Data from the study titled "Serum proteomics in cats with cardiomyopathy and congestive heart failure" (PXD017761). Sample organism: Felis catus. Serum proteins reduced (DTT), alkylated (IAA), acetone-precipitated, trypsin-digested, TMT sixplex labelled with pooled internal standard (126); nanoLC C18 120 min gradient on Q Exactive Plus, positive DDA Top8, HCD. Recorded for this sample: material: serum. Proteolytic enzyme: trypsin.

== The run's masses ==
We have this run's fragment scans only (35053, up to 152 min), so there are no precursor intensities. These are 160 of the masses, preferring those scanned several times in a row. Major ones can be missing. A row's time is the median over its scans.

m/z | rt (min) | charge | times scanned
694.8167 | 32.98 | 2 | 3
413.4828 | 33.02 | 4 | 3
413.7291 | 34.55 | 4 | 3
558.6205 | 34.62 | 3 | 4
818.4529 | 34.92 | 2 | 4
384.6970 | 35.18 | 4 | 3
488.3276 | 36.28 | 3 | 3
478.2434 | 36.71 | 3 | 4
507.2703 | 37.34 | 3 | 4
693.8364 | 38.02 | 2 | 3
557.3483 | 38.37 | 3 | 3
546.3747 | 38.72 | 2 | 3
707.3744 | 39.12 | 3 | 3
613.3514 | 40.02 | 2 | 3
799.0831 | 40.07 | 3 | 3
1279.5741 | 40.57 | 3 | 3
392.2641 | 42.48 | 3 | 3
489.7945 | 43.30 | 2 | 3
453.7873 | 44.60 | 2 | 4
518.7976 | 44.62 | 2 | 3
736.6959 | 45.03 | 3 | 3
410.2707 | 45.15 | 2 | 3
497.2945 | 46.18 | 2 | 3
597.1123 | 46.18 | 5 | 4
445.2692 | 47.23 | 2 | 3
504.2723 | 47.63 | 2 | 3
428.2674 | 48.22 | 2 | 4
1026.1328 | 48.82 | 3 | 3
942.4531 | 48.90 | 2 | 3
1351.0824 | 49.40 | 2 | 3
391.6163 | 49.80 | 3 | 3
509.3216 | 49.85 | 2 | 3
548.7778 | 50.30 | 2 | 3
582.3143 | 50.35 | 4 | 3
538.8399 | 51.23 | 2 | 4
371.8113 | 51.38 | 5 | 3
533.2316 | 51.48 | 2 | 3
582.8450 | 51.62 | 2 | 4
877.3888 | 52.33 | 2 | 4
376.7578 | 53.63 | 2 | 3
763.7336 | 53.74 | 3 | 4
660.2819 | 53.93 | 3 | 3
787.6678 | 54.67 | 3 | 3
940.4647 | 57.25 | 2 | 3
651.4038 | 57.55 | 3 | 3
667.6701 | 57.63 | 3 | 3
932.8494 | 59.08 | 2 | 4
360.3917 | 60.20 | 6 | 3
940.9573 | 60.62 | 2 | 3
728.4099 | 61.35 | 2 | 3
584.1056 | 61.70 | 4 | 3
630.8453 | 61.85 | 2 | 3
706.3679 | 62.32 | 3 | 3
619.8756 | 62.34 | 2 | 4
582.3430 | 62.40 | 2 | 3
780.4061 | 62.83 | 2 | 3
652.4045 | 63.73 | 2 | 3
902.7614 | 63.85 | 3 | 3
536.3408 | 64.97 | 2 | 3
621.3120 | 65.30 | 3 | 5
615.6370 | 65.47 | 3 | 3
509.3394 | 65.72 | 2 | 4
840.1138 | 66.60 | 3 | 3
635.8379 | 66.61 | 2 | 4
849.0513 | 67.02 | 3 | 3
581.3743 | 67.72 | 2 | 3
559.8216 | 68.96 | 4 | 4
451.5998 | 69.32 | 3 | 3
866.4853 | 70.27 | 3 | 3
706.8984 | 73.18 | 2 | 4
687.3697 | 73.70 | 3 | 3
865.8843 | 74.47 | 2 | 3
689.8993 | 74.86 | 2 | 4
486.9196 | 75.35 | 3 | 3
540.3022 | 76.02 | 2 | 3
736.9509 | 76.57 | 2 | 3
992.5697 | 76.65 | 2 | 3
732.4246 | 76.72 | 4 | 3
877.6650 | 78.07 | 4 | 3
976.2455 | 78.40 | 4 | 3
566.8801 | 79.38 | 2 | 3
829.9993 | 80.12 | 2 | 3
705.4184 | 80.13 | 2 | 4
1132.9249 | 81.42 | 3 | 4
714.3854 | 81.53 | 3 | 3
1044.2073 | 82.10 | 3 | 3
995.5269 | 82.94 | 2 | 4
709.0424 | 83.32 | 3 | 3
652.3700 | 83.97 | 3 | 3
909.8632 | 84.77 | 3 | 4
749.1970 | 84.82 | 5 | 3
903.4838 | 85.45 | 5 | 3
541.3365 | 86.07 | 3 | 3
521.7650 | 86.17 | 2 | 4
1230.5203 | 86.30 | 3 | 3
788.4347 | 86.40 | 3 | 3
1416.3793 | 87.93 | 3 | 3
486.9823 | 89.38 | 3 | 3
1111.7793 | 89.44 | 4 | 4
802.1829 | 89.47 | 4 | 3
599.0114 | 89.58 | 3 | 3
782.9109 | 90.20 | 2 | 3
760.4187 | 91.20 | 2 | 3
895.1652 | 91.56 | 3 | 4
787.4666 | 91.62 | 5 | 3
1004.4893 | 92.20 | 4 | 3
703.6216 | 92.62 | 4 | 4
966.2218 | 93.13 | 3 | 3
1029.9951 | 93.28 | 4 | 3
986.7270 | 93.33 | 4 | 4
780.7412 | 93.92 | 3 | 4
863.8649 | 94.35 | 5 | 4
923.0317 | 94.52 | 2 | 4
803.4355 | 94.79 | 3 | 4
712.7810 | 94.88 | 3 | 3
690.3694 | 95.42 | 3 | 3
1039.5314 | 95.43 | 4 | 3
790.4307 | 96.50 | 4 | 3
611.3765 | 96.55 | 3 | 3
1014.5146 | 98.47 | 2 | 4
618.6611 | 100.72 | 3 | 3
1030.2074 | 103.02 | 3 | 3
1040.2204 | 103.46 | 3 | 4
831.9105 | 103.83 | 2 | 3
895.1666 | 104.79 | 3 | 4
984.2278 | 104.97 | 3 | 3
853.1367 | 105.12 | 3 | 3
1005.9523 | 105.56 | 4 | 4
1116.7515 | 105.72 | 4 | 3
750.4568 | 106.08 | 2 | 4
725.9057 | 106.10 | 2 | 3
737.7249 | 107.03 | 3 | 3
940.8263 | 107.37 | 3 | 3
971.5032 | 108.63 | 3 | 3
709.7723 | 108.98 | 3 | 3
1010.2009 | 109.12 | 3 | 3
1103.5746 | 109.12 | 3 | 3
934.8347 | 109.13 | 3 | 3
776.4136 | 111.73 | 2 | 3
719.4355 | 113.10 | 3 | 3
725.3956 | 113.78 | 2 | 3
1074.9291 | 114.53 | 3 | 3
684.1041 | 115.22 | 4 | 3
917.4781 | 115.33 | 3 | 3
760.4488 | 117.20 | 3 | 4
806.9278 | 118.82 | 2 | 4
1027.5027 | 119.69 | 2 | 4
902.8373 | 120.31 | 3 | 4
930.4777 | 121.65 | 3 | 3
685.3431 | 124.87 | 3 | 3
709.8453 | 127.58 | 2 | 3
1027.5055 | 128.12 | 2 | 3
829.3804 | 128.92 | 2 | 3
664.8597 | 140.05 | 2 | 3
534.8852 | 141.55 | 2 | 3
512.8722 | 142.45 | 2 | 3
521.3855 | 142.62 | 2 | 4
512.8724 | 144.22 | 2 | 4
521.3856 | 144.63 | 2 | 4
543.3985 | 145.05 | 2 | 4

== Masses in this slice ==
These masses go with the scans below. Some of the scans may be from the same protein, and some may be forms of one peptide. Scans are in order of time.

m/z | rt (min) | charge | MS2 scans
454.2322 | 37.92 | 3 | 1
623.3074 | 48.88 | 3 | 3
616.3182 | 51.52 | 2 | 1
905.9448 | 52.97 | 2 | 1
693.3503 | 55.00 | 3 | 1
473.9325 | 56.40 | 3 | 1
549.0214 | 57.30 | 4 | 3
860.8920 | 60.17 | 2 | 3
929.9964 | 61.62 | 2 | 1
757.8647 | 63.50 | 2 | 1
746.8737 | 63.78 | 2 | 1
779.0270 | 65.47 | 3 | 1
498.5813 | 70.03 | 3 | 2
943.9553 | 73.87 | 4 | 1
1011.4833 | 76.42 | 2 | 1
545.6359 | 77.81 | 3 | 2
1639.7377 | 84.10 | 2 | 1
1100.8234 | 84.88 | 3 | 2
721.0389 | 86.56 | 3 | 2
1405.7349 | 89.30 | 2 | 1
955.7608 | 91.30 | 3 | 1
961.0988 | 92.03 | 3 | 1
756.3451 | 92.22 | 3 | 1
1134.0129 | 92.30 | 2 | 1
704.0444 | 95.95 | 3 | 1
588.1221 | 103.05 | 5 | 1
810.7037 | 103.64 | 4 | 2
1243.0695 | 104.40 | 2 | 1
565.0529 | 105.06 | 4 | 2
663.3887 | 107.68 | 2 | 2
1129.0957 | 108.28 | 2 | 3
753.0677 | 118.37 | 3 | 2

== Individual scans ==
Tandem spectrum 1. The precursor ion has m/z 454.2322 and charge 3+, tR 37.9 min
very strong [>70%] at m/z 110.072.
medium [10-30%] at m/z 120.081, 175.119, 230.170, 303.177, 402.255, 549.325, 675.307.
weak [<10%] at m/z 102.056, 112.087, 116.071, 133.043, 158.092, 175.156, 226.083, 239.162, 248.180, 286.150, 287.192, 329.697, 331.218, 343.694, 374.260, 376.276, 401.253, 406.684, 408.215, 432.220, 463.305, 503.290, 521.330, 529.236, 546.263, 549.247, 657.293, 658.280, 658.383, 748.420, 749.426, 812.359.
Proposed peptides:
1. (tmt)-TAFHENEQR	99%
Fragment ions: {"175.119": "y(1)", "303.177": "y(2)", "432.220": "y(3)", "546.263": "y(4)", "675.307": "y(5)", "812.359": "y(6)", "406.684": "y(6)++", "331.218": "b(1)", "402.255": "b(2)", "549.325": "b(3)", "343.694": "b(4)++", "408.215": "b(5)++", "158.092": "y(1)-NH3", "286.150": "y(2)-NH3", "529.236": "y(4)-NH3", "657.293": "y(5)-H2O", "658.280": "y(5)-NH3", "374.260": "a(2)", "521.330": "a(3)", "102.056": "imm. E", "110.072": "imm. H", "112.087": "imm. R-NH3", "120.081": "imm. F", "230.170": "cleaved tag"}

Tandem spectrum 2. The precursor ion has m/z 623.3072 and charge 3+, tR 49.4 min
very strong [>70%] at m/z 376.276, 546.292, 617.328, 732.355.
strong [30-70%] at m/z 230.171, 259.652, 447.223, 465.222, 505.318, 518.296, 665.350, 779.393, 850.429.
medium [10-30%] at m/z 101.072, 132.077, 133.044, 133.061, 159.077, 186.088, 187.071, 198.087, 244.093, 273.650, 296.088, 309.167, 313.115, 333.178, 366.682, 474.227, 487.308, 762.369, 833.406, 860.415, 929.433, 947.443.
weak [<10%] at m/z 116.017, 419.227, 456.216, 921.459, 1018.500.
Proposed peptides:
1. (tmt)-GC(cam)VADQSAANC(cam)EK(tmt)	99%
Fragment ions: {"376.276": "y(1)", "505.318": "y(2)", "665.350": "y(3)", "333.178": "y(3)++", "779.393": "y(4)", "850.429": "y(5)", "921.459": "y(6)", "447.223": "b(2)", "546.292": "b(3)", "617.328": "b(4)", "732.355": "b(5)", "860.415": "b(6)", "947.443": "b(7)", "487.308": "y(2)-H2O", "762.369": "y(4)-NH3", "833.406": "y(5)-NH3", "929.433": "b(7)-H2O", "419.227": "a(2)", "518.296": "a(3)", "159.077": "internal SA", "186.088": "internal AN", "187.071": "internal AD", "244.093": "internal DQ", "101.072": "imm. Q", "133.044": "imm. C(cam)", "230.171": "cleaved tag"}

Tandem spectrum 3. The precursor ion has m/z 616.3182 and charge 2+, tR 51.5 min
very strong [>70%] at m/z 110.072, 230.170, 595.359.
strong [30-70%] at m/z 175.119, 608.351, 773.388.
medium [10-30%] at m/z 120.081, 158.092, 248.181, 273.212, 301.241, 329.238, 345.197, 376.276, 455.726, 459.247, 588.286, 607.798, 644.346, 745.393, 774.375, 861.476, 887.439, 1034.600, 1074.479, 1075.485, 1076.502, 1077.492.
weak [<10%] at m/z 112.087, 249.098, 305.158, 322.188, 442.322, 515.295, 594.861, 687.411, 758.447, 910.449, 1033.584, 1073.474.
Proposed peptides:
1. (tmt)-DLGEEHFR	99%
Fragment ions: {"175.119": "y(1)", "322.188": "y(2)", "459.247": "y(3)", "588.286": "y(4)", "887.439": "y(7)", "345.197": "b(1)", "644.346": "b(4)", "773.388": "b(5)", "910.449": "b(6)", "455.726": "b(6)++", "158.092": "y(1)-NH3", "305.158": "y(2)-NH3", "745.393": "a(5)", "110.072": "imm. H", "112.087": "imm. R-NH3", "120.081": "imm. F", "230.170": "cleaved tag"}

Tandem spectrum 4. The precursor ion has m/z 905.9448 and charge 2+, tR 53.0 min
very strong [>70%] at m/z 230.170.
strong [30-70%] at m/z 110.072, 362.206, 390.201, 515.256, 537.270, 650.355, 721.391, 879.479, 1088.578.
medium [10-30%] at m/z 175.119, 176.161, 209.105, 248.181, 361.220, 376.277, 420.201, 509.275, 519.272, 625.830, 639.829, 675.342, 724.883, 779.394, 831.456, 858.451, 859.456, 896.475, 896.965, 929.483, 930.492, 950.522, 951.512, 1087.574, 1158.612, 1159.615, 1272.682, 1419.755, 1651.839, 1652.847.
Against scan 2, this peptide measures about 57.02 Da lighter. Recurring here: that scan's y(1) and y(4). Moved by the same mass: scan 2's b(2) to 390.201 (b(1) here), b(5) to 675.342 (b(4) here).
Proposed peptides:
1. (tmt)-C(cam)VADQSAANC(cam)EK(tmt)	60%
2. other	40%
Fragment ions: {"376.277": "y(1)", "779.394": "y(4)", "390.201": "b(1)", "675.342": "b(4)", "362.206": "a(1)", "230.170": "cleaved tag"}

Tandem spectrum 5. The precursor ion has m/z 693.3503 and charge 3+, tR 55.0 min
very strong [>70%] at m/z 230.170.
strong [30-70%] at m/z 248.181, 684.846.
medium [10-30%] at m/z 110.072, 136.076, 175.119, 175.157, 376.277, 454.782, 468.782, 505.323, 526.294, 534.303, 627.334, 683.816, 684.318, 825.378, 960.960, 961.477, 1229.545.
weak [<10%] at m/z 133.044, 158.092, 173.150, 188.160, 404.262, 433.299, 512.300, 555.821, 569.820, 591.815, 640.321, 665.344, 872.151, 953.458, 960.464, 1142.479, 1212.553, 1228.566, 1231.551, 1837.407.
Proposed peptides:
1. (tmt)-K(tmt)YGEMADC(cam)C(cam)EK(tmt)	99%
Fragment ions: {"376.277": "y(1)", "505.323": "y(2)", "665.344": "y(3)", "825.378": "y(4)", "1142.479": "y(7)", "404.262": "b(3)++", "468.782": "b(4)++", "534.303": "b(5)++", "569.820": "b(6)++", "627.334": "b(7)++", "133.044": "imm. C(cam)", "136.076": "imm. Y", "230.170": "cleaved tag"}

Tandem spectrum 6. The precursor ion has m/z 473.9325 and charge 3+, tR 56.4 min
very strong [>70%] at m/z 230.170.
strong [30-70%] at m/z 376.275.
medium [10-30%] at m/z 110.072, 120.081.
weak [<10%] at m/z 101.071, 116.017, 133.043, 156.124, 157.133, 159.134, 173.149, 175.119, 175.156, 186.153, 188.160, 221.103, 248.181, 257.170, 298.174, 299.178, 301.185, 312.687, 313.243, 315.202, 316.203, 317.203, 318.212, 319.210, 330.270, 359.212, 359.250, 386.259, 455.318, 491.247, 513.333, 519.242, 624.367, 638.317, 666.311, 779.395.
Proposed peptides:
1. (tmt)-EC(cam)FLQHK(tmt)	99%
Fragment ions: {"376.275": "y(1)", "513.333": "y(2)", "257.170": "y(2)++", "301.185": "y(5)+++", "359.212": "b(1)", "519.242": "b(2)", "666.311": "b(3)", "779.395": "b(4)", "359.250": "y(1)-NH3", "624.367": "y(3)-NH3", "312.687": "y(3)-NH3++", "491.247": "a(2)", "638.317": "a(3)", "101.071": "imm. Q", "110.072": "imm. H", "120.081": "imm. F", "133.043": "imm. C(cam)", "230.170": "cleaved tag"}

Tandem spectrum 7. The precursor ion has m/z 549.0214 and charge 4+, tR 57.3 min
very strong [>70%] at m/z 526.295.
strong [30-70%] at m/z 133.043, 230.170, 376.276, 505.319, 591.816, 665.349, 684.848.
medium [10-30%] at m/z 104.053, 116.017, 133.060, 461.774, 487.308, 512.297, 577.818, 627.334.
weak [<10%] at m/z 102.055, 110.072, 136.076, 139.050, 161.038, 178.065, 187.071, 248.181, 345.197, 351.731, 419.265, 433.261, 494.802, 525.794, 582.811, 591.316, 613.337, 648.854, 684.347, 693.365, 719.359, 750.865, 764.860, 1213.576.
Compared with scan 5, the neutral mass is about 115.03 Da heavier. Shared peaks include scan 5's y(1), y(2) and y(3). Moved by the same mass, divided by the ion's charge: that scan's b(3)++ to 461.774 (b(4)++ here), b(4)++ to 526.295 (b(5)++ here), b(5)++ to 591.816 (b(6)++ here), b(6)++ to 627.334 (b(7)++ here), b(7)++ to 684.848 (b(8)++ here).
Proposed peptides:
1. (tmt)-DK(tmt)YGEMADC(cam)C(cam)EK(tmt)	99%
Fragment ions: {"376.276": "y(1)", "505.319": "y(2)", "665.349": "y(3)", "345.197": "b(1)", "351.731": "b(2)++", "433.261": "b(3)++", "461.774": "b(4)++", "526.295": "b(5)++", "591.816": "b(6)++", "627.334": "b(7)++", "684.848": "b(8)++", "764.860": "b(9)++", "487.308": "y(2)-H2O", "582.811": "b(6)-H2O++", "187.071": "internal GE", "102.055": "imm. E", "104.053": "imm. M", "133.043": "imm. C(cam)", "136.076": "imm. Y", "230.170": "cleaved tag"}

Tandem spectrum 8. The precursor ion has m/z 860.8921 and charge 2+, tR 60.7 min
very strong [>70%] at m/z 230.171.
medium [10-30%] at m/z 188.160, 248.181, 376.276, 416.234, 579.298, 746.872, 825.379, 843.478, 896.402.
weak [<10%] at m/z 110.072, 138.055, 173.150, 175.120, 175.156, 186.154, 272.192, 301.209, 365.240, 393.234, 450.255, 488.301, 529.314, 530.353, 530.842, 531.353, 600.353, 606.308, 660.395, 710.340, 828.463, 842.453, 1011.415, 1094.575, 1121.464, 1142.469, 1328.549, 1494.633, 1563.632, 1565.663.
Proposed peptides:
1. (tmt)-YGEMADC(cam)C(cam)EK(tmt)	99%
Fragment ions: {"376.276": "y(1)", "825.379": "y(4)", "1328.549": "y(9)", "393.234": "b(1)", "450.255": "b(2)", "579.298": "b(3)", "710.340": "b(4)", "896.402": "b(6)", "365.240": "a(1)", "230.171": "cleaved tag"}

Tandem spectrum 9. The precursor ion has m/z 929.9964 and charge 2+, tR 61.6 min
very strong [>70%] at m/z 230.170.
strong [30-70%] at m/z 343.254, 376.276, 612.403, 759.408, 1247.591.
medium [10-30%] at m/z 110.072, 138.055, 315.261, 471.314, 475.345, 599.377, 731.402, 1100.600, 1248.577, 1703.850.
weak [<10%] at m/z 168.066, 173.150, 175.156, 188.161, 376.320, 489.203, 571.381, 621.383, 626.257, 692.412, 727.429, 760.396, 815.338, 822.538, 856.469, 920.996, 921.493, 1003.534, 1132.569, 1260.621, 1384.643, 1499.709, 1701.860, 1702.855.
Proposed peptides:
1. (tmt)-LQQC(cam)PFEDHVK(tmt)	99%
Fragment ions: {"376.276": "y(1)", "475.345": "y(2)", "612.403": "y(3)", "727.429": "y(4)", "1100.600": "y(7)", "1260.621": "y(8)", "343.254": "b(1)", "471.314": "b(2)", "599.377": "b(3)", "759.408": "b(4)", "856.469": "b(5)", "1003.534": "b(6)", "1132.569": "b(7)", "1247.591": "b(8)", "1384.643": "b(9)", "1499.709": "y(10)-NH3", "315.261": "a(1)", "571.381": "a(3)", "920.996": "prec-H2O++", "921.493": "prec-NH3++", "626.257": "internal PFEDH", "110.072": "imm. H", "230.170": "cleaved tag"}

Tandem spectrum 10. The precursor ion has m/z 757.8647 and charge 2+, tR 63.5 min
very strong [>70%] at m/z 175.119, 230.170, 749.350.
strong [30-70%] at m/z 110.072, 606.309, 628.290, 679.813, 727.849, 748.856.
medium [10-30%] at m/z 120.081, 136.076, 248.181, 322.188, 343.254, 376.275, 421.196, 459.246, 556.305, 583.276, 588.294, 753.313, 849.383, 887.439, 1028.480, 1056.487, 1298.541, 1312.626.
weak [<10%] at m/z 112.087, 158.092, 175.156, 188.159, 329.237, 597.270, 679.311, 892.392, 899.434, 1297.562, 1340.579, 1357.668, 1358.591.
Relative to scan 3, this peptide measures about 283.09 Da heavier. The peaks in common include that scan's y(1), y(2), y(3), y(4) and y(7). Shifted by that mass, divided by the ion's charge: scan 3's b(1) to 628.290 (b(3) here), b(5) to 1056.487 (b(7) here), b(6)++ to 597.270 (b(8)++ here).
Proposed peptides:
1. (tmt)-FNDLGEEHFR with a sodium ion in place of a proton (+21.982 Da); the site is not settled	90%
Fragment ions: {"175.119": "y(1)", "322.188": "y(2)", "459.246": "y(3)", "588.294": "y(4)", "887.439": "y(7)", "628.290": "b(3)", "1056.487": "b(7)", "597.270": "b(8)++", "158.092": "y(1)-NH3", "1028.480": "a(7)", "748.856": "prec-H2O++", "749.350": "prec-NH3++", "110.072": "imm. H", "112.087": "imm. R-NH3", "120.081": "imm. F", "230.170": "cleaved tag"}

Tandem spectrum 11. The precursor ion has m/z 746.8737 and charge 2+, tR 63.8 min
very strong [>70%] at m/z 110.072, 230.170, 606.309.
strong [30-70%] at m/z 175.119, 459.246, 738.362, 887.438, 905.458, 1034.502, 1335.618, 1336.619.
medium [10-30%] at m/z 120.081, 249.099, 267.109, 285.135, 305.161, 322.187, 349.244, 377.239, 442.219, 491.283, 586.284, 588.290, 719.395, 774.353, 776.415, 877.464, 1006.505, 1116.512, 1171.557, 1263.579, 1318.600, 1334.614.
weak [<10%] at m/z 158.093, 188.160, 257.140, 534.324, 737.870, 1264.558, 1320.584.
Against scan 10, this peptide measures about 21.98 Da lighter. Recurring here: that scan's y(1), y(2), y(3), y(4) and y(7). Moved by the same mass, divided by the ion's charge: scan 10's b(3) to 606.309, b(7) to 1034.502, b(8)++ to 586.284.
Proposed peptides:
1. (tmt)-FNDLGEEHFR	99%
Fragment ions: {"175.119": "y(1)", "322.187": "y(2)", "459.246": "y(3)", "588.290": "y(4)", "774.353": "y(6)", "887.438": "y(7)", "1116.512": "y(9)", "377.239": "b(1)", "491.283": "b(2)", "606.309": "b(3)", "719.395": "b(4)", "776.415": "b(5)", "905.458": "b(6)", "1034.502": "b(7)", "1171.557": "b(8)", "586.284": "b(8)++", "158.093": "y(1)-NH3", "305.161": "y(2)-NH3", "442.219": "y(3)-NH3", "349.244": "a(1)", "877.464": "a(6)", "1006.505": "a(7)", "737.870": "prec-H2O++", "738.362": "prec-NH3++", "249.099": "internal EH-H2O", "257.140": "internal HF-CO", "267.109": "internal EH", "285.135": "internal HF", "110.072": "imm. H", "120.081": "imm. F", "230.170": "cleaved tag"}

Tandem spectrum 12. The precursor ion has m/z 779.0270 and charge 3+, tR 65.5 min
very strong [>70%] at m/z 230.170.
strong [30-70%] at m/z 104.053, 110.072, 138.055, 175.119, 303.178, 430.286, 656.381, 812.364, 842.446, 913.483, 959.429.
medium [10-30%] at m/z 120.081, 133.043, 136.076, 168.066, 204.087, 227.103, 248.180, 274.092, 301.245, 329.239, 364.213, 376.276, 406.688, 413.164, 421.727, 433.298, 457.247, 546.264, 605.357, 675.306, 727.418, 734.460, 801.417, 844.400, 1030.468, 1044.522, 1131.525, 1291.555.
Compared with scan 1, the neutral mass is about 974.38 Da heavier. Recurring here: that scan's y(1), y(2), y(4), y(5), y(6) and y(6)++.
Proposed peptides:
1. (tmt)-VTPEADAMC(cam)TAFHENEQR	99%
Fragment ions: {"175.119": "y(1)", "303.178": "y(2)", "546.264": "y(4)", "675.306": "y(5)", "812.364": "y(6)", "406.688": "y(6)++", "959.429": "y(7)", "1030.468": "y(8)", "1131.525": "y(9)", "1291.555": "y(10)", "329.239": "b(1)", "430.286": "b(2)", "656.381": "b(4)", "727.418": "b(5)", "842.446": "b(6)", "913.483": "b(7)", "1044.522": "b(8)", "301.245": "a(1)", "227.103": "internal PE", "413.164": "internal PEAD", "104.053": "imm. M", "110.072": "imm. H", "120.081": "imm. F", "133.043": "imm. C(cam)", "230.170": "cleaved tag"}

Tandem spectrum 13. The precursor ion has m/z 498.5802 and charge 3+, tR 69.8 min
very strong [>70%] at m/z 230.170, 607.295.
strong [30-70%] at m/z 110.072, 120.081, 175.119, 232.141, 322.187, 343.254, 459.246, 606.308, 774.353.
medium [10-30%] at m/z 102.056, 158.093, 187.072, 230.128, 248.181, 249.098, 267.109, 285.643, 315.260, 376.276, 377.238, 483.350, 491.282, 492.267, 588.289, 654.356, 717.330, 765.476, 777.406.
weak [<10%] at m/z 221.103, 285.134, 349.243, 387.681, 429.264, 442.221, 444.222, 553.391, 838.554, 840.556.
Relative to scan 11, the neutral mass is about 0.99 Da heavier. Recurring here: scan 11's b(1), y(1), y(2), y(3), y(4) and y(6). Shifted by that mass: scan 11's b(2) to 492.267, b(3) to 607.295, b(5) to 777.406.
Proposed peptides:
1. (tmt)-FN(deam)DLGEEHFR	95%
Fragment ions: {"175.119": "y(1)", "322.187": "y(2)", "459.246": "y(3)", "230.128": "y(3)++", "588.289": "y(4)", "717.330": "y(5)", "774.353": "y(6)", "387.681": "y(6)++", "444.222": "y(7)++", "377.238": "b(1)", "492.267": "b(2)", "607.295": "b(3)", "777.406": "b(5)", "158.093": "y(1)-NH3", "442.221": "y(3)-NH3", "285.643": "y(4)-H2O++", "349.243": "a(1)", "187.072": "internal GE", "249.098": "internal EH-H2O", "267.109": "internal EH", "285.134": "internal HF", "102.056": "imm. E", "110.072": "imm. H", "120.081": "imm. F", "230.170": "cleaved tag"}

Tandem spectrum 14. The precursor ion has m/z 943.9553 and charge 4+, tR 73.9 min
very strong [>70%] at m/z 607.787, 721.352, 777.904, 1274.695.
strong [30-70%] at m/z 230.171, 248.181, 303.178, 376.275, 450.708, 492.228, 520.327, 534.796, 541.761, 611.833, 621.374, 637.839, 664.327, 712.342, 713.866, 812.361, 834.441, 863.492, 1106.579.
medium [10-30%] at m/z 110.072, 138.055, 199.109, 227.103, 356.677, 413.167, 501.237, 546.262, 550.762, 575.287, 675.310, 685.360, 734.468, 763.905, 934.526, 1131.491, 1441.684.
Against scan 12, this peptide measures about 1437.73 Da heavier. Shared peaks include that scan's y(2), y(4), y(5) and y(6).
Proposed peptides:
1. (tmt)-HK(tmt)DDNPGFGQLVTPEADAMC(cam)TAFHENEQR	90%
Fragment ions: {"303.178": "y(2)", "546.262": "y(4)", "675.310": "y(5)", "812.361": "y(6)", "534.796": "b(5)++", "611.833": "b(7)++", "685.360": "b(8)++", "713.866": "b(9)++", "777.904": "b(10)++", "834.441": "b(11)++", "413.167": "internal PEAD", "110.072": "imm. H", "230.171": "cleaved tag"}

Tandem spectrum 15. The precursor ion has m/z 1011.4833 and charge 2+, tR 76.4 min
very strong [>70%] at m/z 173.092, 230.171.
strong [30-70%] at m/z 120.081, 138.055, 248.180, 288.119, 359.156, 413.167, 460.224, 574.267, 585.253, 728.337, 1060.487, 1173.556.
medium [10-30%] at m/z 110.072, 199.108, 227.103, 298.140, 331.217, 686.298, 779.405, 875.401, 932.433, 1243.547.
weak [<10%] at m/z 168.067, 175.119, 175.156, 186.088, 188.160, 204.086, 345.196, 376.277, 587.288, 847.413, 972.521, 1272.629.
Proposed peptides:
1. (tmt)-DDNPGFGQLVTP(ox)EADAM	55%
2. (tmt)-DDNPGFGQLVTPEADAM(ox)	35%
The doubt is over which residue is modified.
Fragment ions for the first candidate: {"345.196": "b(1)", "460.224": "b(2)", "574.267": "b(3)", "728.337": "b(5)", "875.401": "b(6)", "932.433": "b(7)", "1060.487": "b(8)", "1173.556": "b(9)", "1272.629": "b(10)", "847.413": "a(6)", "120.081": "imm. F", "230.171": "cleaved tag"}

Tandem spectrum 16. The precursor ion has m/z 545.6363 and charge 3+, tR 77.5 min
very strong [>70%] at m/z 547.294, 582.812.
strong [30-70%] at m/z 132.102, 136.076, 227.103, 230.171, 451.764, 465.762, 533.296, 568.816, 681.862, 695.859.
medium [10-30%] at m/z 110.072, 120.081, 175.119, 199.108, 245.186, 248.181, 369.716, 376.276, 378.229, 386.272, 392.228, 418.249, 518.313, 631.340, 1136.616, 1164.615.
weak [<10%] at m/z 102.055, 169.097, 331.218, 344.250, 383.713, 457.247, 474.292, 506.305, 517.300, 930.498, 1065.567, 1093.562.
Proposed peptides:
1. (tmt)-RHPYFYAPELL	99%
Fragment ions: {"132.102": "y(1)", "245.186": "y(2)", "386.272": "b(1)", "392.228": "b(4)++", "465.762": "b(5)++", "547.294": "b(6)++", "1164.615": "b(7)", "582.812": "b(7)++", "631.340": "b(8)++", "695.859": "b(9)++", "506.305": "b(2)-NH3", "383.713": "b(4)-NH3++", "457.247": "b(5)-NH3++", "1136.616": "a(7)", "169.097": "internal AP", "199.108": "internal PE-CO", "227.103": "internal PE", "102.055": "imm. E", "110.072": "imm. H", "120.081": "imm. F", "136.076": "imm. Y", "230.171": "cleaved tag"}

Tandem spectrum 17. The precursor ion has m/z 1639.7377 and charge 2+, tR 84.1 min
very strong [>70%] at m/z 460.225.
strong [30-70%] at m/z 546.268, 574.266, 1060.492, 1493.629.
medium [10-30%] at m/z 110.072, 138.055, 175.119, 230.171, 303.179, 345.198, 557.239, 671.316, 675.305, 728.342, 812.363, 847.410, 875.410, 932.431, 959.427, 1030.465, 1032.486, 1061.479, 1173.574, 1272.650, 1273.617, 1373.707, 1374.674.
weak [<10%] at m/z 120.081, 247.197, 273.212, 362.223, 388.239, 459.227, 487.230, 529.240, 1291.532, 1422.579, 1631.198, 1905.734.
Against scan 14, the neutral mass is about 494.33 Da lighter. The peaks in common include scan 14's y(2), y(4), y(5) and y(6).
Proposed peptides:
1. (tmt)-DDNPGFGQLVTPEADAMC(cam)TAFHENEQR	99%
Fragment ions: {"175.119": "y(1)", "303.179": "y(2)", "546.268": "y(4)", "675.305": "y(5)", "812.363": "y(6)", "959.427": "y(7)", "1030.465": "y(8)", "1422.579": "y(11)", "1493.629": "y(12)", "345.198": "b(1)", "460.225": "b(2)", "574.266": "b(3)", "671.316": "b(4)", "728.342": "b(5)", "875.410": "b(6)", "932.431": "b(7)", "1060.492": "b(8)", "1173.574": "b(9)", "1272.650": "b(10)", "1373.707": "b(11)", "529.240": "y(4)-NH3", "557.239": "b(3)-NH3", "847.410": "a(6)", "487.230": "internal PGFGQ", "110.072": "imm. H", "120.081": "imm. F", "230.171": "cleaved tag"}

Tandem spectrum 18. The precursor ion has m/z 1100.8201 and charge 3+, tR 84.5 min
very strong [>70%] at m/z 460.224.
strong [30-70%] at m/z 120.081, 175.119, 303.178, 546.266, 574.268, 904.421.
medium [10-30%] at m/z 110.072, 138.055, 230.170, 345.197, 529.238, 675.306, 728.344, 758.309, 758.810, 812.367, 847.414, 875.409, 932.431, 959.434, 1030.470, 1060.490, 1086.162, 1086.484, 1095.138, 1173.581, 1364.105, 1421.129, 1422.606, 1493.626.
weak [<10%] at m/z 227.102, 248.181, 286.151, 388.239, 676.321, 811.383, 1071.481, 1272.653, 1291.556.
Compared with scan 17, this peptide measures about 21.98 Da heavier. The peaks in common include that scan's y(1), y(2), y(4), y(5), y(6), y(7), y(8) and y(12).
Proposed peptides:
1. (tmt)-DDNPGFGQLVTPEADAMC(cam)TAFHENEQR, carrying a sodium ion in place of a proton (+21.982 Da) at an undetermined site	90%
Fragment ions: {"175.119": "y(1)", "303.178": "y(2)", "546.266": "y(4)", "675.306": "y(5)", "812.367": "y(6)", "959.434": "y(7)", "1030.470": "y(8)", "1291.556": "y(10)", "1493.626": "y(12)", "1364.105": "y(24)++", "1421.129": "y(25)++", "345.197": "b(1)", "460.224": "b(2)", "574.268": "b(3)", "728.344": "b(5)", "875.409": "b(6)", "932.431": "b(7)", "1060.490": "b(8)", "1173.581": "b(9)", "1272.653": "b(10)", "286.151": "y(2)-NH3", "529.238": "y(4)-NH3", "847.414": "a(6)", "1095.138": "prec-NH3+++", "110.072": "imm. H", "120.081": "imm. F", "230.170": "cleaved tag"}

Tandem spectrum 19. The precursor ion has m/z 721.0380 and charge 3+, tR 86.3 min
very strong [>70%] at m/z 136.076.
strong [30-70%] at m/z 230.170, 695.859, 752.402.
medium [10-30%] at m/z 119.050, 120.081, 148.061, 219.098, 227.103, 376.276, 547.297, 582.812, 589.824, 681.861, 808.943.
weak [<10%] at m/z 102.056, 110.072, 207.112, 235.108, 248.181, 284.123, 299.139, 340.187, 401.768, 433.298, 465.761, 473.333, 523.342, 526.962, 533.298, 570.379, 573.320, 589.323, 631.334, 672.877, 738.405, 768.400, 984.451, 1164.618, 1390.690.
Relative to scan 16, this peptide measures about 526.21 Da heavier. The peaks in common include that scan's b(5)++, b(6)++, b(7), b(7)++, b(8)++ and b(9)++.
Proposed peptides:
1. (tmt)-RHPYFYAPELLYYAE	99%
Fragment ions: {"148.061": "y(1)", "219.098": "y(2)", "465.761": "b(5)++", "547.297": "b(6)++", "1164.618": "b(7)", "582.812": "b(7)++", "631.334": "b(8)++", "695.859": "b(9)++", "752.402": "b(10)++", "808.943": "b(11)++", "207.112": "internal YA-CO", "227.103": "internal PE", "235.108": "internal YA", "340.187": "internal PEL", "102.056": "imm. E", "110.072": "imm. H", "120.081": "imm. F", "136.076": "imm. Y", "230.170": "cleaved tag"}

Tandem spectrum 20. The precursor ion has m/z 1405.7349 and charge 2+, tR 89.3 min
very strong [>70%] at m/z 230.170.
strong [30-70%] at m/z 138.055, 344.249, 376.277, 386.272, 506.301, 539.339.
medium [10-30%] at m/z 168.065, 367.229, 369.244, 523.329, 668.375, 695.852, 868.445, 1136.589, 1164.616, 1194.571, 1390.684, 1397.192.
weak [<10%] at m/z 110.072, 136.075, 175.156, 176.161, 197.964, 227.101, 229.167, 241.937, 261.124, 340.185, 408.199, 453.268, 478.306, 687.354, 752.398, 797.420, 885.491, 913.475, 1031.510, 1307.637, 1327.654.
Against scan 19, the neutral mass is about 649.36 Da heavier. Shared peaks include scan 19's b(7), b(9)++ and b(10)++. Moved by the same mass: scan 19's y(1) to 797.420 (y(4) here), y(2) to 868.445 (y(5) here).
Proposed peptides:
1. (tmt)-RHPYFYAPELLYYAEEYK(tmt)	99%
Fragment ions: {"376.277": "y(1)", "539.339": "y(2)", "668.375": "y(3)", "797.420": "y(4)", "868.445": "y(5)", "1031.510": "y(6)", "1194.571": "y(7)", "386.272": "b(1)", "523.329": "b(2)", "1164.616": "b(7)", "1390.684": "b(9)", "695.852": "b(9)++", "752.398": "b(10)++", "1136.589": "b(16)++", "506.301": "b(2)-NH3", "913.475": "b(5)-NH3", "687.354": "b(9)-NH3++", "1397.192": "prec-NH3++", "227.101": "internal PE", "261.124": "internal PY", "340.185": "internal PEL", "453.268": "internal PELL", "110.072": "imm. H", "136.075": "imm. Y", "230.170": "cleaved tag"}

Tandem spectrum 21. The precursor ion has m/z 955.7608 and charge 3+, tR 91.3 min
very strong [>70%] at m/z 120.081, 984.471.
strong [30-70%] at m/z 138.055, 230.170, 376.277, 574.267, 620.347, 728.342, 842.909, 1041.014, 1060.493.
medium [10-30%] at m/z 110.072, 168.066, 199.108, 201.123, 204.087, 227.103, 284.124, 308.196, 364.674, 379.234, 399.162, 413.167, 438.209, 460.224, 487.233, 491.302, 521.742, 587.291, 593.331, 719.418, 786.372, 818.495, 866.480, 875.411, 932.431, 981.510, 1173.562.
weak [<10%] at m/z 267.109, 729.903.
Relative to scan 17, the neutral mass is about 413.20 Da lighter. The peaks in common include scan 17's b(2), b(3), b(5), b(6), b(7) and b(8). Shifted by that mass: scan 17's y(6) to 399.162 (y(3) here).
Proposed peptides:
1. (tmt)-DDNPGFGQLVTPEADAMC(cam)TAFHEN	90%
Fragment ions: {"399.162": "y(3)", "460.224": "b(2)", "574.267": "b(3)", "728.342": "b(5)", "875.411": "b(6)", "932.431": "b(7)", "1060.493": "b(8)", "413.167": "internal PEAD", "487.233": "internal PGFGQ", "110.072": "imm. H", "120.081": "imm. F", "230.170": "cleaved tag"}

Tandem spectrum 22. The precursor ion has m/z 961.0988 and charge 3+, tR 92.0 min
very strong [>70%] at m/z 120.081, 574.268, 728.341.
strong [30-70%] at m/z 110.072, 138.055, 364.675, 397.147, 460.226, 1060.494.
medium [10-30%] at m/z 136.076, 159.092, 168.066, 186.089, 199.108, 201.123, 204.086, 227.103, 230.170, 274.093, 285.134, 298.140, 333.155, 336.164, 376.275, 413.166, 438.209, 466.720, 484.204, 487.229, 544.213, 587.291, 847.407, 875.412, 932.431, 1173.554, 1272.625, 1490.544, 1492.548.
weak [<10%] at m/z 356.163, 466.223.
Proposed peptides:
1. (tmt)-DDNPGFGQLVTPEADAMC(cam)TAFH(ox)EN	45%
2. (tmt)-DDNPGFGQLVTPEADAM(ox)C(cam)TAFHEN	40%
The doubt is over which residue is modified.
Fragment ions for the first candidate: {"460.226": "b(2)", "574.268": "b(3)", "728.341": "b(5)", "875.412": "b(6)", "932.431": "b(7)", "1060.494": "b(8)", "1173.554": "b(9)", "1272.625": "b(10)", "397.147": "y(3)-H2O", "544.213": "y(4)-H2O", "1490.544": "y(13)-H2O", "186.089": "internal GQ", "199.108": "internal TP", "201.123": "internal VT", "227.103": "internal PE", "298.140": "internal PEA", "333.155": "internal FGQ", "413.166": "internal PEAD", "484.204": "internal PEADA", "487.229": "internal PGFGQ", "110.072": "imm. H", "120.081": "imm. F", "230.170": "cleaved tag"}

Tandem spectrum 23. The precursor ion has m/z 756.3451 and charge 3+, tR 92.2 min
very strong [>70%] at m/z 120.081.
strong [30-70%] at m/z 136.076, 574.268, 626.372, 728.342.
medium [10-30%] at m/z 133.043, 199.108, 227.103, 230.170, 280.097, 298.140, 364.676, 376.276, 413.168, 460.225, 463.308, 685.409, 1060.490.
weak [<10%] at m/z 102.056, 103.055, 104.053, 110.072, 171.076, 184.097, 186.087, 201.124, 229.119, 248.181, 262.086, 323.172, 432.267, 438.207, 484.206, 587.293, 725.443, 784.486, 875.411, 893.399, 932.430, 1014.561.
Compared with scan 21, this peptide measures about 598.25 Da lighter. Recurring here: scan 21's b(2), b(3), b(5), b(6), b(7) and b(8).
Proposed peptides:
1. (tmt)-DDNPGFGQLVTPEADAMC(cam)T	90%
Fragment ions: {"280.097": "y(2)", "460.225": "b(2)", "574.268": "b(3)", "728.342": "b(5)", "875.411": "b(6)", "932.430": "b(7)", "1060.490": "b(8)", "102.056": "y(1)-H2O", "262.086": "y(2)-H2O", "298.140": "internal PEA", "413.168": "internal PEAD", "484.206": "internal PEADA", "104.053": "imm. M", "120.081": "imm. F", "133.043": "imm. C(cam)", "230.170": "cleaved tag"}

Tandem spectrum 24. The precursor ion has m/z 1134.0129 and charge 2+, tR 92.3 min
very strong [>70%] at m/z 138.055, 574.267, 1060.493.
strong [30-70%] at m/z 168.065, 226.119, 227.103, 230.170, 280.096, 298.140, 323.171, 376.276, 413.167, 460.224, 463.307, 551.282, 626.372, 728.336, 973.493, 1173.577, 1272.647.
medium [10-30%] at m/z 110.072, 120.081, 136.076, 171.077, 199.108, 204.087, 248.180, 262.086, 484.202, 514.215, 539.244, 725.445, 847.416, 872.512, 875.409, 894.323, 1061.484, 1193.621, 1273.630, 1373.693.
Same neutral mass as scan 23, at another charge and at about the same time. Shared peaks include that scan's b(2), b(3), b(5), b(6), b(8) and y(2).
Proposed peptides:
1. (tmt)-DDNPGFGQLVTPEADAMC(cam)T	99%
Fragment ions: {"280.096": "y(2)", "894.323": "y(8)", "460.224": "b(2)", "574.267": "b(3)", "728.336": "b(5)", "875.409": "b(6)", "1060.493": "b(8)", "1173.577": "b(9)", "1272.647": "b(10)", "1373.693": "b(11)", "262.086": "y(2)-H2O", "847.416": "a(6)", "298.140": "internal PEA", "413.167": "internal PEAD", "484.202": "internal PEADA", "120.081": "imm. F", "230.170": "cleaved tag"}

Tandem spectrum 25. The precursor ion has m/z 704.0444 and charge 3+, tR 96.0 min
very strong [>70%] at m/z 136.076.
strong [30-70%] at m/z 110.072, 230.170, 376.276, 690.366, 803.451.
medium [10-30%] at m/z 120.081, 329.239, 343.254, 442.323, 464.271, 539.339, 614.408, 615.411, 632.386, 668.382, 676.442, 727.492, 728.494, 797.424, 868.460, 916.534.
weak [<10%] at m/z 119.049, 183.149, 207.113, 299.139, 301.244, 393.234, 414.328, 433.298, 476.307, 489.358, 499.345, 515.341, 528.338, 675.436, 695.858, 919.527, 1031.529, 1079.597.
Compared with scan 20, this peptide measures about 700.34 Da lighter. Recurring here: scan 20's y(1), y(2), y(3), y(4), y(5) and y(6). Moved by the same mass: that scan's b(7) to 464.271 (b(2) here).
Proposed peptides:
1. (tmt)-YAPELLYYAEEYK(tmt)	99%
Fragment ions: {"376.276": "y(1)", "539.339": "y(2)", "668.382": "y(3)", "797.424": "y(4)", "868.460": "y(5)", "1031.529": "y(6)", "393.234": "b(1)", "464.271": "b(2)", "690.366": "b(4)", "803.451": "b(5)", "916.534": "b(6)", "1079.597": "b(7)", "136.076": "imm. Y", "230.170": "cleaved tag"}

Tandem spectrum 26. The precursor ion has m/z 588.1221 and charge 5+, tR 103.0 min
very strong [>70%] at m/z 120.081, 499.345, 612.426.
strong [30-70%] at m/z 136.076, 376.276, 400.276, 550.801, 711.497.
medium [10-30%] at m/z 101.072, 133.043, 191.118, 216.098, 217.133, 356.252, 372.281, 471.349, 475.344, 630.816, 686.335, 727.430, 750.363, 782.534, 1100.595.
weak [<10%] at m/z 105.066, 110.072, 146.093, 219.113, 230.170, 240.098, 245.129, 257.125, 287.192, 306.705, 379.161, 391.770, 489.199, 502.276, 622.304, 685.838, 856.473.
Against scan 9, the neutral mass is about 1077.60 Da heavier. Recurring here: that scan's y(1), y(2), y(4) and y(7).
Proposed peptides:
1. (tmt)-GLVLVAFSQYLQQC(cam)PFEDHVK(tmt)	99%
Fragment ions: {"376.276": "y(1)", "475.344": "y(2)", "306.705": "y(3)++", "727.430": "y(4)", "856.473": "y(5)", "502.276": "y(6)++", "1100.595": "y(7)", "550.801": "y(7)++", "630.816": "y(8)++", "287.192": "b(1)", "400.276": "b(2)", "499.345": "b(3)", "612.426": "b(4)", "711.497": "b(5)", "782.534": "b(6)", "622.304": "y(8)-NH3++", "685.838": "y(9)-H2O++", "686.335": "y(9)-NH3++", "750.363": "y(10)-NH3++", "372.281": "a(2)", "471.349": "a(3)", "191.118": "internal AF-CO", "216.098": "internal SQ", "217.133": "internal PF-CO", "219.113": "internal AF", "245.129": "internal PF", "257.125": "internal QQ", "379.161": "internal SQY", "489.199": "internal PFED", "101.072": "imm. Q", "110.072": "imm. H", "120.081": "imm. F", "133.043": "imm. C(cam)", "136.076": "imm. Y", "230.170": "cleaved tag"}

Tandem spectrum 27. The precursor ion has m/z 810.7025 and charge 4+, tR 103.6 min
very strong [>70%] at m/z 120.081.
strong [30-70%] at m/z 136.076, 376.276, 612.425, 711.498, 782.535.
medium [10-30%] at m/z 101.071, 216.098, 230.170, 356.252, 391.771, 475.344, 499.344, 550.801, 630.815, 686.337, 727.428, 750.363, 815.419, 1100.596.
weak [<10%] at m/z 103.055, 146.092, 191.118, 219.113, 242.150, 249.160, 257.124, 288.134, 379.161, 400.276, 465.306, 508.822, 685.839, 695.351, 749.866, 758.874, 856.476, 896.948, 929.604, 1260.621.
Relative to scan 26, this peptide measures about 303.21 Da heavier. Shared peaks include that scan's y(1), y(2), y(4), y(5), y(7), y(7)++ and y(8)++.
Proposed peptides:
1. (tmt)-FRGLVLVAFSQYLQQC(cam)PFEDHVK(tmt)	90%
Fragment ions: {"376.276": "y(1)", "475.344": "y(2)", "727.428": "y(4)", "856.476": "y(5)", "1100.596": "y(7)", "550.801": "y(7)++", "1260.621": "y(8)", "630.815": "y(8)++", "758.874": "y(10)++", "815.419": "y(11)++", "896.948": "y(12)++", "685.839": "y(9)-H2O++", "686.337": "y(9)-NH3++", "749.866": "y(10)-H2O++", "750.363": "y(10)-NH3++", "191.118": "internal AF-CO", "216.098": "internal SQ", "219.113": "internal AF", "242.150": "internal LQ", "257.124": "internal QQ", "379.161": "internal SQY", "101.071": "imm. Q", "120.081": "imm. F", "136.076": "imm. Y", "230.170": "cleaved tag"}

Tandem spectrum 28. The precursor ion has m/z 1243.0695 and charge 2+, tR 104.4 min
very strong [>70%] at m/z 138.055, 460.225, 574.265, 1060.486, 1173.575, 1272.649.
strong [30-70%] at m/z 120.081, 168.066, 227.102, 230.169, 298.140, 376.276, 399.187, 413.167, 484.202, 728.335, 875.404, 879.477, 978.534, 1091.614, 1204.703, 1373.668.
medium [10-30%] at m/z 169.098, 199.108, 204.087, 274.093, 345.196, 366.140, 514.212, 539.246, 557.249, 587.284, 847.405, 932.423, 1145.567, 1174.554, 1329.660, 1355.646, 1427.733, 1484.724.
Relative to scan 23, the neutral mass is about 218.11 Da heavier. The peaks in common include scan 23's b(2), b(3), b(5), b(6), b(7) and b(8).
Proposed peptides:
1. (tmt)-DDNPGFGQLVTPEADAMC(cam)TAF	99%
Fragment ions: {"345.196": "b(1)", "460.225": "b(2)", "574.265": "b(3)", "728.335": "b(5)", "875.404": "b(6)", "932.423": "b(7)", "1060.486": "b(8)", "1173.575": "b(9)", "1272.649": "b(10)", "1373.668": "b(11)", "557.249": "b(3)-NH3", "298.140": "internal PEA", "399.187": "internal TPEA", "413.167": "internal PEAD", "484.202": "internal PEADA", "120.081": "imm. F", "230.169": "cleaved tag"}

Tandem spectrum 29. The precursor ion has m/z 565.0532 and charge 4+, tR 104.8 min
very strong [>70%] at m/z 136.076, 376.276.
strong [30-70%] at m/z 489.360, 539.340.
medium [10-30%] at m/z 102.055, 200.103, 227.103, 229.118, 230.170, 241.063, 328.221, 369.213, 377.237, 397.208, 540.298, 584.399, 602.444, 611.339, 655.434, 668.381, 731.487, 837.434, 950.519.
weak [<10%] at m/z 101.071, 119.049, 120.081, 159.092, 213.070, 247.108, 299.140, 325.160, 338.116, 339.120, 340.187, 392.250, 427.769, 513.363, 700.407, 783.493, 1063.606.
Relative to scan 25, the neutral mass is about 147.07 Da heavier. Shared peaks include scan 25's y(1), y(2) and y(3). Shifted by that mass: scan 25's b(1) to 540.298 (b(2) here), b(2) to 611.339 (b(3) here), b(4) to 837.434 (b(5) here), b(5) to 950.519 (b(6) here), b(6) to 1063.606 (b(7) here).
Proposed peptides:
1. (tmt)-FYAPELLYYAEEYK(tmt)	99%
Fragment ions: {"376.276": "y(1)", "539.340": "y(2)", "668.381": "y(3)", "377.237": "b(1)", "540.298": "b(2)", "611.339": "b(3)", "837.434": "b(5)", "950.519": "b(6)", "1063.606": "b(7)", "227.103": "internal PE", "340.187": "internal PEL", "102.055": "imm. E", "120.081": "imm. F", "136.076": "imm. Y", "230.170": "cleaved tag"}

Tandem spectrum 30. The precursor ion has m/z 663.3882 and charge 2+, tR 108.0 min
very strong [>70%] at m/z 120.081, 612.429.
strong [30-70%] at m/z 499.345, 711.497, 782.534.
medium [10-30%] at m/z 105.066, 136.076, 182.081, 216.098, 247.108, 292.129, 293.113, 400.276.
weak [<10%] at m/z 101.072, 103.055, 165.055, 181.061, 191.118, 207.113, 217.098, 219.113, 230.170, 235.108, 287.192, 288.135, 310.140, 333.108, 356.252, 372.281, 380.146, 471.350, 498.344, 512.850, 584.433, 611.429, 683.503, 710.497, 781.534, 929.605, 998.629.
Compared with scan 26, this peptide measures about 1610.81 Da lighter. Shared peaks include scan 26's b(1), b(2), b(3), b(4), b(5) and b(6).
Proposed peptides:
1. (tmt)-GLVLVAFSQY	99%
Fragment ions: {"182.081": "y(1)", "310.140": "y(2)", "287.192": "b(1)", "400.276": "b(2)", "499.345": "b(3)", "612.429": "b(4)", "711.497": "b(5)", "782.534": "b(6)", "929.605": "b(7)", "292.129": "y(2)-H2O", "293.113": "y(2)-NH3", "380.146": "y(3)-NH3", "998.629": "b(8)-H2O", "372.281": "a(2)", "471.350": "a(3)", "584.433": "a(4)", "683.503": "a(5)", "191.118": "internal AF-CO", "207.113": "internal FS-CO", "216.098": "internal SQ", "217.098": "internal FS-H2O", "219.113": "internal AF", "235.108": "internal FS", "101.072": "imm. Q", "120.081": "imm. F", "136.076": "imm. Y", "230.170": "cleaved tag"}

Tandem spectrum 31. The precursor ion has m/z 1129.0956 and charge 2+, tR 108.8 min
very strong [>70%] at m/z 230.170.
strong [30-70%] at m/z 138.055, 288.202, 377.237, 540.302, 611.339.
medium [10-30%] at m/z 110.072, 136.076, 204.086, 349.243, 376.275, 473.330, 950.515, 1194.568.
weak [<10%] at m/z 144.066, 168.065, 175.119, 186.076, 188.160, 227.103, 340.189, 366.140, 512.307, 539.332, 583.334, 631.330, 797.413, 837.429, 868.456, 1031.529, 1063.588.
Same neutral mass as scan 29, at another charge, but 4 min later. The peaks in common include scan 29's b(1), b(2), b(3), b(5), b(6), b(7), y(1) and y(2).
Proposed peptides:
1. (tmt)-FYAPELLYYAEEYK(tmt)	99%
Fragment ions: {"376.275": "y(1)", "539.332": "y(2)", "797.413": "y(4)", "868.456": "y(5)", "1031.529": "y(6)", "1194.568": "y(7)", "377.237": "b(1)", "540.302": "b(2)", "611.339": "b(3)", "837.429": "b(5)", "950.515": "b(6)", "1063.588": "b(7)", "349.243": "a(1)", "512.307": "a(2)", "583.334": "a(3)", "227.103": "internal PE", "136.076": "imm. Y", "230.170": "cleaved tag"}

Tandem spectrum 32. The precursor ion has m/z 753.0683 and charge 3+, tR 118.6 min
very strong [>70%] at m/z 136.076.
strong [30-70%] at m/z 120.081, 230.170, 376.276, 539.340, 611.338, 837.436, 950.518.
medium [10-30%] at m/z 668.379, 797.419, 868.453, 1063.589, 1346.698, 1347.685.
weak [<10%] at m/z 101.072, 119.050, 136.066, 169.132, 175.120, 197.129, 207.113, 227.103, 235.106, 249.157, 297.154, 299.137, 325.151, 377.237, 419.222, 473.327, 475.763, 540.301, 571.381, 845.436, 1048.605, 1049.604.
Same neutral mass as scan 29, in a different charge state, but 14 min later. The peaks in common include scan 29's b(2), b(3), b(5), b(6), b(7), y(1), y(2) and y(3).
Proposed peptides:
1. (tmt)-FYAPELLYYAEEYK(tmt)	99%
Fragment ions: {"376.276": "y(1)", "539.340": "y(2)", "668.379": "y(3)", "797.419": "y(4)", "868.453": "y(5)", "377.237": "b(1)", "540.301": "b(2)", "611.338": "b(3)", "837.436": "b(5)", "950.518": "b(6)", "1063.589": "b(7)", "207.113": "internal YA-CO", "227.103": "internal PE", "235.106": "internal YA", "120.081": "imm. F", "136.076": "imm. Y", "230.170": "cleaved tag"}

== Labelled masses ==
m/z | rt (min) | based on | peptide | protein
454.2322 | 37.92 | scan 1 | (tmt)-TAFHENEQR | ALB
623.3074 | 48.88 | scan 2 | (tmt)-GC(cam)VADQSAANC(cam)EK(tmt) | ALB
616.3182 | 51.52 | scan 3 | (tmt)-DLGEEHFR | ALB
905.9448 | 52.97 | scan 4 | (tmt)-C(cam)VADQSAANC(cam)EK(tmt) (uncertain) | ALB, if the peptide is right
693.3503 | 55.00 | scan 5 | (tmt)-K(tmt)YGEMADC(cam)C(cam)EK(tmt) | ALB
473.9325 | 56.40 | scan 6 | (tmt)-EC(cam)FLQHK(tmt) | ALB
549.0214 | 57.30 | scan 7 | (tmt)-DK(tmt)YGEMADC(cam)C(cam)EK(tmt) | ALB
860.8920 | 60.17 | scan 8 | (tmt)-YGEMADC(cam)C(cam)EK(tmt) | ALB
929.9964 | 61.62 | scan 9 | (tmt)-LQQC(cam)PFEDHVK(tmt) | ALB
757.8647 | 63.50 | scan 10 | (tmt)-FNDLGEEHFR, carrying a sodium ion in place of a proton (+21.982 Da) at an undetermined site | ALB
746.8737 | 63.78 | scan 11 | (tmt)-FNDLGEEHFR | ALB
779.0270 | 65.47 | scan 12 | (tmt)-VTPEADAMC(cam)TAFHENEQR | ALB
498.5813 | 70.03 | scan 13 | (tmt)-FN(deam)DLGEEHFR | ALB
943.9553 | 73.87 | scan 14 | (tmt)-HK(tmt)DDNPGFGQLVTPEADAMC(cam)TAFHENEQR | ALB
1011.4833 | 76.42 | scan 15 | (tmt)-DDNPGFGQLVTP(ox)EADAM (site uncertain) | ALB
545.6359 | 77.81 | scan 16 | (tmt)-RHPYFYAPELL | ALB
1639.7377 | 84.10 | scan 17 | (tmt)-DDNPGFGQLVTPEADAMC(cam)TAFHENEQR | ALB
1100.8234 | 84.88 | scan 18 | (tmt)-DDNPGFGQLVTPEADAMC(cam)TAFHENEQR + a sodium ion in place of a proton (+21.982 Da) (site open) | ALB
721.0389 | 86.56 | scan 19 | (tmt)-RHPYFYAPELLYYAE | ALB
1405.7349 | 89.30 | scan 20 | (tmt)-RHPYFYAPELLYYAEEYK(tmt) | ALB
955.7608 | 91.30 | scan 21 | (tmt)-DDNPGFGQLVTPEADAMC(cam)TAFHEN | ALB
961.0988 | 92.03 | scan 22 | (tmt)-DDNPGFGQLVTPEADAMC(cam)TAFH(ox)EN (site uncertain) | ALB
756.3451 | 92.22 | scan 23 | (tmt)-DDNPGFGQLVTPEADAMC(cam)T | ALB
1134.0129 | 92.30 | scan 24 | (tmt)-DDNPGFGQLVTPEADAMC(cam)T | ALB
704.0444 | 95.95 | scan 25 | (tmt)-YAPELLYYAEEYK(tmt) | ALB
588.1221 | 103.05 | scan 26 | (tmt)-GLVLVAFSQYLQQC(cam)PFEDHVK(tmt) | ALB
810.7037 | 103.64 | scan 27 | (tmt)-FRGLVLVAFSQYLQQC(cam)PFEDHVK(tmt) | ALB
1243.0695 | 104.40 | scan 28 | (tmt)-DDNPGFGQLVTPEADAMC(cam)TAF | ALB
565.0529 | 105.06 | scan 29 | (tmt)-FYAPELLYYAEEYK(tmt) | ALB
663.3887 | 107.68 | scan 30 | (tmt)-GLVLVAFSQY | ALB
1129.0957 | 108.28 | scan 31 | (tmt)-FYAPELLYYAEEYK(tmt) | ALB
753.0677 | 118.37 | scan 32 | (tmt)-FYAPELLYYAEEYK(tmt) | ALB

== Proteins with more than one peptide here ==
- Scans 1, 2, 3, 5, 6, 7, 8, 9, 10, 11, 12, 13, 14, 15, 16, 17, 18, 19, 20, 21, 22, 23, 24, 25, 26, 27, 28, 29, 30, 31 and 32: 24 peptides of Albumin (ALB, P49064). These scans cover residues 35-65, 76-88, 106-117, 124-157 and 169-186 of its 608 residues. Scan 4 may belong here too.